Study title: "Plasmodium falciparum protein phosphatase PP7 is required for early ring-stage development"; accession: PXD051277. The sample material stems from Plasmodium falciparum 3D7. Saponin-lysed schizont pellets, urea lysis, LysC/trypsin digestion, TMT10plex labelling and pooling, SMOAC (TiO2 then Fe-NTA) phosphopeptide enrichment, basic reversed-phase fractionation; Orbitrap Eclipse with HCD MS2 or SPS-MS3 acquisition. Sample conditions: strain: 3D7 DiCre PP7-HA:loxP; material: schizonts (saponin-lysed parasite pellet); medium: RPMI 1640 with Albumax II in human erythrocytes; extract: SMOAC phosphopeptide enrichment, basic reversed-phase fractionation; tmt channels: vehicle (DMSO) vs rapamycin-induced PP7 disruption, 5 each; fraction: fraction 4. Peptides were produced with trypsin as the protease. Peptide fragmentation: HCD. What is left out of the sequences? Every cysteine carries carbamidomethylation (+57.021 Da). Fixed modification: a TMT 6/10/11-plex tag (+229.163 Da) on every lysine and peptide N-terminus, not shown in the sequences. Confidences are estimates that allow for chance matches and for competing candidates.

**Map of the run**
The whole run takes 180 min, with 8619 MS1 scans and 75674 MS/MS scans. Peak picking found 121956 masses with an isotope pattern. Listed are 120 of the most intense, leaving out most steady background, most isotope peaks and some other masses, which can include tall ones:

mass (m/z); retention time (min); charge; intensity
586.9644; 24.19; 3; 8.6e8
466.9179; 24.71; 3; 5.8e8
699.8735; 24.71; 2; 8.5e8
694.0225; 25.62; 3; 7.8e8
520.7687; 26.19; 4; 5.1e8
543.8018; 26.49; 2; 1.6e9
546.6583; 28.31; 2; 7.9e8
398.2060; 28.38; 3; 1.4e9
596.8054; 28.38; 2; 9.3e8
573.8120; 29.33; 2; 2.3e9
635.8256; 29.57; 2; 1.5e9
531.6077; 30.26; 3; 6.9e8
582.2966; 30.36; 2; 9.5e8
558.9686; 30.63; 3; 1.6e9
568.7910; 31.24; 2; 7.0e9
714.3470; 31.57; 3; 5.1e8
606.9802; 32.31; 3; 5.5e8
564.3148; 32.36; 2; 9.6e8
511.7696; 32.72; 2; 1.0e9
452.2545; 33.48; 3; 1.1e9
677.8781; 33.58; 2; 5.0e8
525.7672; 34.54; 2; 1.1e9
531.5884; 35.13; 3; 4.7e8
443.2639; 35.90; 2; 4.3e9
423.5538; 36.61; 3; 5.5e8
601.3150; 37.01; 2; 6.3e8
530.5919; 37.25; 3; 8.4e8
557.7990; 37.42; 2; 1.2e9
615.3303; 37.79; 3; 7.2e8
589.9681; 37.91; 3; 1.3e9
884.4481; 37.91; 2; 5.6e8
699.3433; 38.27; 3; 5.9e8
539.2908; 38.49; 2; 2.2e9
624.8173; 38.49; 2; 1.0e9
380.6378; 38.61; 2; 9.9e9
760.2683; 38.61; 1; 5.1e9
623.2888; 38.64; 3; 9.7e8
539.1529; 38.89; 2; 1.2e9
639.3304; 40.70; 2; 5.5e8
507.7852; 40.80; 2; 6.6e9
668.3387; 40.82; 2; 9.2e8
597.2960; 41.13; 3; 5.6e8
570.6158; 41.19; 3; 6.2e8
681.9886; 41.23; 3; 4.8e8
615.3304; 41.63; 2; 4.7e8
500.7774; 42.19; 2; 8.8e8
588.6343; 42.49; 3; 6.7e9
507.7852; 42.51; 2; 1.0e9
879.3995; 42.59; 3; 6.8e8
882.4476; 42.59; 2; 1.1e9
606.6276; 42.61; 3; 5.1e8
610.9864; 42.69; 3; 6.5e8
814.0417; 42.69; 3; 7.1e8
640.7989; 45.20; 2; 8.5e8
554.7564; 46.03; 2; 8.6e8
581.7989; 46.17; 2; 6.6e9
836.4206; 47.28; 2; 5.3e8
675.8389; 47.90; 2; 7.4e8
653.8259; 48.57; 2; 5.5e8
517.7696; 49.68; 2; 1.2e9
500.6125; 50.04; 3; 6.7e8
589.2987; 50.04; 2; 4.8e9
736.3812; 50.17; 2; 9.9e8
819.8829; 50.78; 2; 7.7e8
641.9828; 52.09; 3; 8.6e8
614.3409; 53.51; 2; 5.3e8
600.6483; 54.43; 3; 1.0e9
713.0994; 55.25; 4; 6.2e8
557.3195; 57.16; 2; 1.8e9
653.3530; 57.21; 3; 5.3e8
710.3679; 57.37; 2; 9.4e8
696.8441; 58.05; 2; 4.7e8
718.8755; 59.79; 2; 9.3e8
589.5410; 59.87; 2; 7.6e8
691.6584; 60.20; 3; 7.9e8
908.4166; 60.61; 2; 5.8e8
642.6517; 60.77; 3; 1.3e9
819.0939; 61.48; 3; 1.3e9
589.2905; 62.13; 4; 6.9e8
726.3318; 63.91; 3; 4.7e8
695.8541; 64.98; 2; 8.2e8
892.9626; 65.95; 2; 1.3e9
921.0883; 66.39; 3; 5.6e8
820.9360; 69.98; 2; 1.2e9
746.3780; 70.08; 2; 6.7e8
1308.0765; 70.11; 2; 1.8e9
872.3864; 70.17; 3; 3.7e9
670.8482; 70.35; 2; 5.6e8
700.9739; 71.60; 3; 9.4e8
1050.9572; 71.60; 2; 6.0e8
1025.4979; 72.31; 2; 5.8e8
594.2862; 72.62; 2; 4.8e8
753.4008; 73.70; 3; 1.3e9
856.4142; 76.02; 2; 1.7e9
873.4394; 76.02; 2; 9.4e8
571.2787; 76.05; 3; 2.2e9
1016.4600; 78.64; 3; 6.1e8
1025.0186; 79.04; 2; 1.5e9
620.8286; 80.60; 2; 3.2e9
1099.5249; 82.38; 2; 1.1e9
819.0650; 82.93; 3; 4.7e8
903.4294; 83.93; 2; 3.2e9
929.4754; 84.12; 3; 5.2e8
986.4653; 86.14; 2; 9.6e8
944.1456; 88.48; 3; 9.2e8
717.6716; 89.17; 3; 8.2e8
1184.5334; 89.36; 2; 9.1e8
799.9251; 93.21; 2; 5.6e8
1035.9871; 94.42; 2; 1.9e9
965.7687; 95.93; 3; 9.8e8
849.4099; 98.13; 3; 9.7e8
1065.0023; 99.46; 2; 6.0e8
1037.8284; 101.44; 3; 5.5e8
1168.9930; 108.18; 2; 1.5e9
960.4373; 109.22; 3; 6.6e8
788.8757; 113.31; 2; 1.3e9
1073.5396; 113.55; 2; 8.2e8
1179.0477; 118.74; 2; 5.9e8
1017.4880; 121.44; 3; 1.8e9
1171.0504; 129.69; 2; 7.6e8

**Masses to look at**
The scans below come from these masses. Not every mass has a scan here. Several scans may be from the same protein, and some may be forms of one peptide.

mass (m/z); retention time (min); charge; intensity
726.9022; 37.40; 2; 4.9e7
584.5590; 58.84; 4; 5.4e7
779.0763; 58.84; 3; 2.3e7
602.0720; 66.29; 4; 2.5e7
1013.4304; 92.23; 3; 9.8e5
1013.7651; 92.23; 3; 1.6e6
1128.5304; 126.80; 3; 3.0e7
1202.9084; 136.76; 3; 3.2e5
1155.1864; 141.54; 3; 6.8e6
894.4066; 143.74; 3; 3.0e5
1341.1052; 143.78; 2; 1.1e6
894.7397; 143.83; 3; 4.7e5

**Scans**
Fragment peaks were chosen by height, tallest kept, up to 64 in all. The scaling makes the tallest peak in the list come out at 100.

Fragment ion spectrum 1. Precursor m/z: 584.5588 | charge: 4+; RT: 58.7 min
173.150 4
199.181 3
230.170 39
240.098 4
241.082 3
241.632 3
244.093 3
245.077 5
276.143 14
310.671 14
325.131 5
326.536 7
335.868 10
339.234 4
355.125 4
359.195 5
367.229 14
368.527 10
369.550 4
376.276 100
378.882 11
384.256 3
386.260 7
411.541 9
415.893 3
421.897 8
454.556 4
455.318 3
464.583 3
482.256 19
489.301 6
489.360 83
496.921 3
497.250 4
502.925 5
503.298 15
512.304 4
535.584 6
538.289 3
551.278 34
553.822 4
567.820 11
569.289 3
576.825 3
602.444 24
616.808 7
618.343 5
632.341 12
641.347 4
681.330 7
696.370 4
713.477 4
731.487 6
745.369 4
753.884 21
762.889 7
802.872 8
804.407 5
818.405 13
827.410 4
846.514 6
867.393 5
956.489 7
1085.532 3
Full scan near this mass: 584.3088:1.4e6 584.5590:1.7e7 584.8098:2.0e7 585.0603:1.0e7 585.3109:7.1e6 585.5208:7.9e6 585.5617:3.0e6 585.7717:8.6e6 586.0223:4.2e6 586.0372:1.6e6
Possible identities:
#1 HDS[Phospho]PKEEQDELIK [high]
Protein: Uncharacterized protein (PF3D7_0824800, Q8IB82)
Annotated peaks:
230.170 → tag ion
241.632 → b2(2+)
244.093 → internal QD
245.077 → internal DE
276.143 → b3-H3PO4(2+)
325.131 → b3(2+)
339.234 → a1
367.229 → b1
368.527 → b5(3+)
376.276 → y1
411.541 → b6(3+)
454.556 → b7(3+)
455.318 → internal PK
482.256 → b2
489.360 → y2
503.298 → b5-H3PO4(2+)
535.584 → b9(3+)
551.278 → b3-H3PO4
567.820 → b6-H3PO4(2+)
602.444 → y3
616.808 → b6(2+)
632.341 → b7-H3PO4(2+)
681.330 → b7(2+)
696.370 → b8-H3PO4(2+)
713.477 → y4-H2O
731.487 → y4
753.884 → b9-H3PO4(2+)
802.872 → b9(2+)
818.405 → b10-H3PO4(2+)
846.514 → y5
867.393 → b10(2+)
956.489 → internal PKEEQD

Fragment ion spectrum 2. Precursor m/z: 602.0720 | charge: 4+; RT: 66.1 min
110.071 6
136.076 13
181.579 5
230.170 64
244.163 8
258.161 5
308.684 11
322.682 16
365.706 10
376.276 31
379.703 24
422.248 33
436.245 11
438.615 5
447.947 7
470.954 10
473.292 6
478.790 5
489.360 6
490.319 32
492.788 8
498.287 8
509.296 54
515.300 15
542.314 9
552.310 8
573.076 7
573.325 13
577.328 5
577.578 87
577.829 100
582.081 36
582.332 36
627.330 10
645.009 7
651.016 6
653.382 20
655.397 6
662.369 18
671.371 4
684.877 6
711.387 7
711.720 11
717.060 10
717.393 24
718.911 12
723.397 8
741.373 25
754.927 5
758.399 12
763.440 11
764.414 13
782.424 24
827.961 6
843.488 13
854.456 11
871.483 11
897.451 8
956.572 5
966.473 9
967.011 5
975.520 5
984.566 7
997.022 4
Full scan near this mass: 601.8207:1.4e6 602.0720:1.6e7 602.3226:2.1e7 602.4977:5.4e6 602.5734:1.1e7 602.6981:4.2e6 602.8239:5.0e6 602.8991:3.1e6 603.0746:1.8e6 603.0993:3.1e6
Possible identities:
#1 REENIIKS[Phospho]DEYNK [high]
Protein: Uncharacterized protein (PF3D7_0824800, Q8IB82)
Annotated peaks:
136.076 → immonium Y
230.170 → tag ion
258.161 → b2(2+)
322.682 → b3(2+)
376.276 → y1
379.703 → b4(2+)
436.245 → b5(2+)
447.947 → b7(3+)
473.292 → y2-NH3
490.319 → y2
492.788 → b6(2+)
498.287 → b2-NH3
577.578 → parent-H3PO4(4+)
577.829 → parent-H3PO4(4+) M+1
627.330 → b3-NH3
653.382 → y3
662.369 → y7-H3PO4(2+)
718.911 → y8-H3PO4(2+)
741.373 → b4-NH3
758.399 → b4
763.440 → b9-H3PO4(2+)
764.414 → y4-H2O
782.424 → y4
827.961 → b10-H3PO4(2+)
843.488 → a5
854.456 → b5-NH3
871.483 → b5
897.451 → y5
956.572 → a6
966.473 → y6-H3PO4
984.566 → b6

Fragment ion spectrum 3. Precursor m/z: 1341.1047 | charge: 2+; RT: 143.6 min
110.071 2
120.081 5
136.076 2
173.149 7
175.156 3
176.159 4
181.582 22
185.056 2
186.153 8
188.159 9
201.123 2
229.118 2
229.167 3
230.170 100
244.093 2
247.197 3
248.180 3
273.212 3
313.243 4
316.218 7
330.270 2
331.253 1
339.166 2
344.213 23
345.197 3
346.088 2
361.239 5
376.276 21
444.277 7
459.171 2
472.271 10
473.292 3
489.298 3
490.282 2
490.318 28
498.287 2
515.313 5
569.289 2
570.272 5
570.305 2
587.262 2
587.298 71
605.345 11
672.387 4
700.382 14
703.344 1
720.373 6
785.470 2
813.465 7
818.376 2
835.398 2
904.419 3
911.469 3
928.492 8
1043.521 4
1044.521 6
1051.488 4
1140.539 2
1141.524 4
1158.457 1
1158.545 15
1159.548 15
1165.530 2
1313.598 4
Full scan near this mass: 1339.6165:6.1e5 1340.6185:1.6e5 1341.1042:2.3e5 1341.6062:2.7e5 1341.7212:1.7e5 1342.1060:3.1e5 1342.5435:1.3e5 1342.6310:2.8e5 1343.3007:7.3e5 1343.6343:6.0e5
Possible identities:
#1 NQDLLDDDIFNFS[Phospho]DDDNK [high]
Protein: Uncharacterized protein (PF3D7_0824800, Q8IB82)
Annotated peaks:
120.081 → immonium F
201.123 → internal DL-CO
229.118 → internal DL
230.170 → tag ion
244.093 → internal QD
316.218 → a1
344.213 → b1
346.088 → internal DDD
376.276 → y1
444.277 → a2
459.171 → internal LDDD
472.271 → b2
473.292 → y2-NH3
490.318 → y2
569.289 → b3-H2O
570.272 → b3-NH3
587.298 → b3
605.345 → y3
672.387 → a4
700.382 → b4
703.344 → y4-NH3
720.373 → y4
785.470 → a5
813.465 → b5
818.376 → y5-NH3
835.398 → y5
904.419 → y6-H3PO4
911.469 → b6-NH3
928.492 → b6
1043.521 → b7
1044.521 → b7 M+1
1051.488 → y7-H3PO4
1140.539 → b8-H2O
1141.524 → b8-NH3
1158.545 → b8
1159.548 → b8 M+1
1165.530 → y8-H3PO4

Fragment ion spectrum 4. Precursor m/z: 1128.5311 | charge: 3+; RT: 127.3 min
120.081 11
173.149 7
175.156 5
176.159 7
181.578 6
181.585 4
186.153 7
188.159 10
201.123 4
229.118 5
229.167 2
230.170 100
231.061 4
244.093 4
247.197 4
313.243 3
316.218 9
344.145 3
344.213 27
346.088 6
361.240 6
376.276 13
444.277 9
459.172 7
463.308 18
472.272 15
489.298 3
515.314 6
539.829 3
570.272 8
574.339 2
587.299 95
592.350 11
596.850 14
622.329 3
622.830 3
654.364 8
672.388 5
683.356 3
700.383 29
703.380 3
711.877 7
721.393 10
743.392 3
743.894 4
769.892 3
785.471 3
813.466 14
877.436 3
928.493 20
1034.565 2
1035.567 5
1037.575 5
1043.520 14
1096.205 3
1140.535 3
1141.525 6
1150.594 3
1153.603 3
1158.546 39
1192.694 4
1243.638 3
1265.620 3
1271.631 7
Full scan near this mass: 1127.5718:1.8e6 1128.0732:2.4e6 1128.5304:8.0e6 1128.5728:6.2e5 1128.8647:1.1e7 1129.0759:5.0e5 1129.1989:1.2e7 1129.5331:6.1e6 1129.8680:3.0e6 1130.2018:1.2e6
Compared with scan 3, the neutral mass is about 702.38 Da heavier. The peaks in common include scan 3's b2, b3, b4, b5, b6, b7, b8 and y1. Moved by the same mass: scan 3's y2 to 1192.694 (y6 here).
Possible identities:
#1 NQDLLDDDIFNFS[Phospho]DDDNKEESK [high]
Protein: Uncharacterized protein (PF3D7_0824800, Q8IB82)
Annotated peaks:
120.081 → immonium F
201.123 → internal DL-CO
229.118 → internal DL
230.170 → tag ion
231.061 → internal DD
244.093 → internal QD
316.218 → a1
344.145 → internal LDD
344.213 → b1
346.088 → internal DDD
376.276 → y1
444.277 → a2
459.172 → internal LDDD
463.308 → y2
472.272 → b2
539.829 → y5(2+)
570.272 → b3-NH3
574.339 → y3-H2O
587.299 → b3
592.350 → y3
596.850 → y6(2+)
654.364 → y7(2+)
672.388 → a4
683.356 → b4-NH3
700.383 → b4
703.380 → y4-H2O
711.877 → y8(2+)
721.393 → y4
785.471 → a5
813.466 → b5
877.436 → y11-H3PO4(2+)
928.493 → b6
1043.520 → b7
1140.535 → b8-H2O
1141.525 → b8-NH3
1158.546 → b8
1192.694 → y6
1243.638 → a9
1271.631 → b9

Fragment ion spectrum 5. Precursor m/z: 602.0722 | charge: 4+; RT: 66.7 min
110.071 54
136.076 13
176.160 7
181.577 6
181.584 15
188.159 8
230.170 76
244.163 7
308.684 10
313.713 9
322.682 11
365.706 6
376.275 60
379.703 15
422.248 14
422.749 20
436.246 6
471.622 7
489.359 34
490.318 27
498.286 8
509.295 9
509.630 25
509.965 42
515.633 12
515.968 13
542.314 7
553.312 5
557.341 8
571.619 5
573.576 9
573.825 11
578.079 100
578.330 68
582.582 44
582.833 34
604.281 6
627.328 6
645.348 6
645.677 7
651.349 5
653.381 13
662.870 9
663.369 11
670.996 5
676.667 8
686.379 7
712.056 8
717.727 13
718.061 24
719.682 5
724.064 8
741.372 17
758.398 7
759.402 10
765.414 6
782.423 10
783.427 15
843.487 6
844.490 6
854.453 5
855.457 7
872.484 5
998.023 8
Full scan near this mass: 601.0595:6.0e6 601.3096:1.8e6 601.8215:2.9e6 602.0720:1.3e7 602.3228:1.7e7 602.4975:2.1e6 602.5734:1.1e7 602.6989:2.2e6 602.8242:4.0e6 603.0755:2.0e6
The same precursor as scan 2. Shared peaks include scan 2's b3(2+), b4, b4(2+), b5(2+), y1, y2, y3 and y4.
Possible identities:
#1 REENIIKS[Phospho]DEYNK [high]
Protein: Uncharacterized protein (PF3D7_0824800, Q8IB82)
Annotated peaks:
136.076 → immonium Y
230.170 → tag ion
322.682 → b3(2+)
376.275 → y1
379.703 → b4(2+)
436.246 → b5(2+)
490.318 → y2
498.286 → b2-NH3
627.328 → b3-NH3
653.381 → y3
741.372 → b4-NH3
758.398 → b4
782.423 → y4
854.453 → b5-NH3

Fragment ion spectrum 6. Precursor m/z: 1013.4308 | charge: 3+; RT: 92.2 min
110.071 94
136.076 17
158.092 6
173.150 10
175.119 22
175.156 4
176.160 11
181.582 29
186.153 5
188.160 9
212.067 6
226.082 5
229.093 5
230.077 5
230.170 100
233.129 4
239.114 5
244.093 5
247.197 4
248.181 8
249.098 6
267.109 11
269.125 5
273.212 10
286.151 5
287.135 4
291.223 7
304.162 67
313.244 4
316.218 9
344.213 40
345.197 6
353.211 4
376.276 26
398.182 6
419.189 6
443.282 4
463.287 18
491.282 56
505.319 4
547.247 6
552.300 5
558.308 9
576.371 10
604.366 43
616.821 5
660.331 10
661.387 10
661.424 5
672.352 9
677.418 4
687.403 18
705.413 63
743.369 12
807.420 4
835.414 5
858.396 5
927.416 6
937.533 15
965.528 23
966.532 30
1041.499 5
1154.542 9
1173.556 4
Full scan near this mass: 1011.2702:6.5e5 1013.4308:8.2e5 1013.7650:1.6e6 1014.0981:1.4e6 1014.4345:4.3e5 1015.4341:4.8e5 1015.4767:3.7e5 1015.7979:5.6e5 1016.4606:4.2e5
Possible identities:
#1 NFITPYHENNNDNLS[Phospho]DT[Phospho]LQDER [high]
Protein: Uncharacterized protein (PF3D7_0824800, Q8IB82)
Annotated peaks:
110.071 → immonium H
136.076 → immonium Y
158.092 → y1-NH3
175.119 → y1
226.082 → internal EN-H2O
229.093 → internal NN
230.077 → internal ND
230.170 → tag ion
239.114 → internal HE-CO
244.093 → internal EN
249.098 → internal HE-H2O
267.109 → internal HE
286.151 → y2-H2O
287.135 → y2-NH3
304.162 → y2
316.218 → a1
344.213 → b1
398.182 → internal PYH
419.189 → y3
463.287 → a2
491.282 → b2
547.247 → y4
576.371 → a3
604.366 → b3
660.331 → y5
677.418 → a4
687.403 → b4-H2O
705.413 → b4
743.369 → y6-H3PO4
858.396 → y7-H3PO4
937.533 → a6
965.528 → b6

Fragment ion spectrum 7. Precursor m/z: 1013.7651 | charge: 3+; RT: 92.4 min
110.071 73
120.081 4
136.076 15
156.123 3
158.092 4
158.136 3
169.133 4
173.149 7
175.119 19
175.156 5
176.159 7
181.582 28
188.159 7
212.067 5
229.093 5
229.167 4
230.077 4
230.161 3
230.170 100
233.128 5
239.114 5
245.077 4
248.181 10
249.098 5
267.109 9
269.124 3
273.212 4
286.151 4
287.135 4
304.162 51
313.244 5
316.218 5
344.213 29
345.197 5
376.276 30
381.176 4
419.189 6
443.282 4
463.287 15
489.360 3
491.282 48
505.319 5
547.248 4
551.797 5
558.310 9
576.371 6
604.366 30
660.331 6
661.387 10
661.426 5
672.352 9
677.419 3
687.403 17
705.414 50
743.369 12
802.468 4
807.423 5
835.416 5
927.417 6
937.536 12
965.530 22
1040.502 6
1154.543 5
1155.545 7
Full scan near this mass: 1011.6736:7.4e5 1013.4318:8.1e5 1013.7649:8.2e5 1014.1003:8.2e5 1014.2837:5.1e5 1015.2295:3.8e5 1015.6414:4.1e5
Possible identities:
#1 NFITPYHENNNDNLS[Phospho]DT[Phospho]LQDER as its M+1 isotope [fairly high]
Protein: Uncharacterized protein (PF3D7_0824800, Q8IB82)
Annotated peaks:
110.071 → immonium H
120.081 → immonium F
136.076 → immonium Y
158.092 → y1-NH3
175.119 → y1
229.093 → internal NN
230.077 → internal ND
230.170 → tag ion
239.114 → internal HE-CO
245.077 → internal DE
249.098 → internal HE-H2O
267.109 → internal HE
286.151 → y2-H2O
287.135 → y2-NH3
304.162 → y2
316.218 → a1
344.213 → b1
419.189 → y3
463.287 → a2
491.282 → b2
547.248 → y4
551.797 → b7(2+)
576.371 → a3
604.366 → b3
660.331 → y5
677.419 → a4
687.403 → b4-H2O
705.414 → b4
743.369 → y6-H3PO4
802.468 → b5
937.536 → a6
965.530 → b6

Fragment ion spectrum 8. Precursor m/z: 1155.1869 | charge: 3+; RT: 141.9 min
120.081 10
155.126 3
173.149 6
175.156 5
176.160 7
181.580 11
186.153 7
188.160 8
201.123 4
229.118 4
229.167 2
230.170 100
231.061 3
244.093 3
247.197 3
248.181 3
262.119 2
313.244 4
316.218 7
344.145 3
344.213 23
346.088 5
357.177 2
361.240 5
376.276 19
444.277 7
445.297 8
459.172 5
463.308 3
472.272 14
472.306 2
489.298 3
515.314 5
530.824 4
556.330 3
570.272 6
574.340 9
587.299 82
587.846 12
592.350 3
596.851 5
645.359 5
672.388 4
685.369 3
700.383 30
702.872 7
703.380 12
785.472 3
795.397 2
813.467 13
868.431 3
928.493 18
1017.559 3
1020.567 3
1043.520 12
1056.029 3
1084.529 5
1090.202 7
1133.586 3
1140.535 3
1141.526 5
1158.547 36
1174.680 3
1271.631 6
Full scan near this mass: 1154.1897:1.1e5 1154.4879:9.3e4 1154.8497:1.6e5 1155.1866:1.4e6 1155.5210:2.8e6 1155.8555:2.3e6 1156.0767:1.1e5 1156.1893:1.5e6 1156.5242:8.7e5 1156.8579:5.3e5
Compared with scan 4, the neutral mass is about 79.97 Da heavier. Shared peaks include that scan's b3, b4, b5, b6, b7, b8, b9 and y1.
Possible identities:
#1 NQDLLDDDIFNFS[Phospho]DDDNKEES[Phospho]K [high]
Protein: Uncharacterized protein (PF3D7_0824800, Q8IB82)
Annotated peaks:
120.081 → immonium F
201.123 → internal DL-CO
229.118 → internal DL
230.170 → tag ion
231.061 → internal DD
244.093 → internal QD
262.119 → internal FN
316.218 → a1
344.145 → internal LDD
344.213 → b1
346.088 → internal DDD
357.177 → internal QDL
376.276 → y1
444.277 → a2
445.297 → y2-H3PO4
459.172 → internal LDDD
472.272 → b2
472.306 → internal NK
530.824 → y5-H3PO4(2+)
570.272 → b3-NH3
574.340 → y3-H3PO4
587.299 → b3
587.846 → y6-H3PO4(2+)
645.359 → y7-H3PO4(2+)
672.388 → a4
700.383 → b4
702.872 → y8-H3PO4(2+)
703.380 → y4-H3PO4
785.472 → a5
813.467 → b5
928.493 → b6
1043.520 → b7
1140.535 → b8-H2O
1141.526 → b8-NH3
1158.547 → b8
1174.680 → y6-H3PO4
1271.631 → b9

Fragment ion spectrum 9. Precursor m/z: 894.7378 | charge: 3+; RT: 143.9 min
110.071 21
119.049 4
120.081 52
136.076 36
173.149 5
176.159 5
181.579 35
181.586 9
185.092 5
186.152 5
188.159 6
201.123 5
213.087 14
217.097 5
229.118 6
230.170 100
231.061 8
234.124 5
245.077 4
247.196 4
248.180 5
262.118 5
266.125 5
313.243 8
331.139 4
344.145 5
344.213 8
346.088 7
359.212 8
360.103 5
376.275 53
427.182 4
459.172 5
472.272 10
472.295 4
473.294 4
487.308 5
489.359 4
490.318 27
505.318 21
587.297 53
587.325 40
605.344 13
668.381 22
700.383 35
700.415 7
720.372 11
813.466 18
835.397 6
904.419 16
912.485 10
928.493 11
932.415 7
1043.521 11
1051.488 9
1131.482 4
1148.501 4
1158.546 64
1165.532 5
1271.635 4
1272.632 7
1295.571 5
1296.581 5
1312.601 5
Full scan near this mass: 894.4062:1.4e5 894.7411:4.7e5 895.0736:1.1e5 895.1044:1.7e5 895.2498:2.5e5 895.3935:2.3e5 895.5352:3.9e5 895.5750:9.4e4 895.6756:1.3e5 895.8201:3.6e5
Possible identities:
#1 NQDLLDDDIFNFS[Phospho]DDDNK as its M+1 isotope [high]
Protein: Uncharacterized protein (PF3D7_0824800, Q8IB82)
Annotated peaks:
120.081 → immonium F
201.123 → internal DL-CO
229.118 → internal DL
230.170 → tag ion
231.061 → internal DD
234.124 → internal FN-CO
262.118 → internal FN
344.145 → internal LDD
344.213 → b1
346.088 → internal DDD
376.275 → y1
459.172 → internal LDDD
472.272 → b2
473.294 → y2-NH3
490.318 → y2
587.297 → b3
605.344 → y3
700.383 → b4
720.372 → y4
813.466 → b5
835.397 → y5
904.419 → y6-H3PO4
928.493 → b6
1043.521 → b7
1051.488 → y7-H3PO4
1158.546 → b8
1165.532 → y8-H3PO4
1271.635 → b9
1272.632 → b9 M+1
1312.601 → y9-H3PO4

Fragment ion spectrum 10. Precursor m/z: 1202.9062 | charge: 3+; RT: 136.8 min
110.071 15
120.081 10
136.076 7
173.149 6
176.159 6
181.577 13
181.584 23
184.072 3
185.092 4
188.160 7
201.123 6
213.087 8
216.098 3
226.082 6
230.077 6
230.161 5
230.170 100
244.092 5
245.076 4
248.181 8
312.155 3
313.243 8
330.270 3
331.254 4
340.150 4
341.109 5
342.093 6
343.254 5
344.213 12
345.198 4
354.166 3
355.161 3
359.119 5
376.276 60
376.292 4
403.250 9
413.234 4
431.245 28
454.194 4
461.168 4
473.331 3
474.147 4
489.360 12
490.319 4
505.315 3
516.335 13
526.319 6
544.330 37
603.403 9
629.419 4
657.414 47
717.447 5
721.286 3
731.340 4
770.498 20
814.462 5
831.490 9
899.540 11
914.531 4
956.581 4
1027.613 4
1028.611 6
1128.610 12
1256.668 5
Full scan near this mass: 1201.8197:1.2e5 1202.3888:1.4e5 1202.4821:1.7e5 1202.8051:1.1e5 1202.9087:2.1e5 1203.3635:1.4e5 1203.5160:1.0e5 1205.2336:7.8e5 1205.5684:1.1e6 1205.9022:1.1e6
Possible identities:
#1 NSIIIENDQLN[Deamidated]DEDIFS[Phospho]EDLM[Oxidation]NNNIK as its M+1 isotope [low]
#2 NSIIIENDQLNDEDIFS[Phospho]EDLM[Oxidation]NNNIK as its M+2 isotope [very low]
The 1 Da shift has two readings: isotope or deamidation.
Protein: Uncharacterized protein (PF3D7_0824800, Q8IB82)
Annotated peaks (top candidate):
120.081 → immonium F
201.123 → internal SI
216.098 → internal EN-CO
226.082 → internal EN-H2O
230.077 → internal ND
230.170 → tag ion
244.092 → internal EN
245.076 → internal DE
341.109 → internal END-H2O
344.213 → b1
359.119 → internal END
376.276 → y1
403.250 → a2
413.234 → b2-H2O
431.245 → b2
489.360 → y2
516.335 → a3
526.319 → b3-H2O
544.330 → b3
603.403 → y3
629.419 → a4
657.414 → b4
717.447 → y4
770.498 → b5
814.462 → y5-NH3
831.490 → y5
899.540 → b6
914.531 → y6-CH4SO
1027.613 → y7-CH4SO
1028.611 → y7-CH4SO M+1
1128.610 → b8
1256.668 → b9

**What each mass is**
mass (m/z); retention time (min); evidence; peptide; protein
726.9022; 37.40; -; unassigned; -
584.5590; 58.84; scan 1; HDS[Phospho]PKEEQDELIK; Uncharacterized protein (Q8IB82)
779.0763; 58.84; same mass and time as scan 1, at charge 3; HDS[Phospho]PKEEQDELIK; Uncharacterized protein (Q8IB82)
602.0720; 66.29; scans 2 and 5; REENIIKS[Phospho]DEYNK; Uncharacterized protein (Q8IB82)
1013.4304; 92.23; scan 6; NFITPYHENNNDNLS[Phospho]DT[Phospho]LQDER; Uncharacterized protein (Q8IB82)
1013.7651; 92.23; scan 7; NFITPYHENNNDNLS[Phospho]DT[Phospho]LQDER as its M+1 isotope; Uncharacterized protein (Q8IB82)
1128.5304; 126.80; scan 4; NQDLLDDDIFNFS[Phospho]DDDNKEESK; Uncharacterized protein (Q8IB82)
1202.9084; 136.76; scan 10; NSIIIENDQLN[Deamidated]DEDIFS[Phospho]EDLM[Oxidation]NNNIK as its M+1 isotope (uncertain); Uncharacterized protein (Q8IB82)
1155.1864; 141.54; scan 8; NQDLLDDDIFNFS[Phospho]DDDNKEES[Phospho]K; Uncharacterized protein (Q8IB82)
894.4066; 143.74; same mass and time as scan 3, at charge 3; NQDLLDDDIFNFS[Phospho]DDDNK; Uncharacterized protein (Q8IB82)
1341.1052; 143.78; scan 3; NQDLLDDDIFNFS[Phospho]DDDNK; Uncharacterized protein (Q8IB82)
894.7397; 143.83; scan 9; NQDLLDDDIFNFS[Phospho]DDDNK as its M+1 isotope; Uncharacterized protein (Q8IB82)

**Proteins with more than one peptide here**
- Scans 1, 2, 3, 4, 5, 6, 7, 8, 9 and 10: 6 peptides of Uncharacterized protein (PF3D7_0824800, Q8IB82). These scans cover residues 428-440, 487-508, 570-608 and 624-645 of its 1276 residues.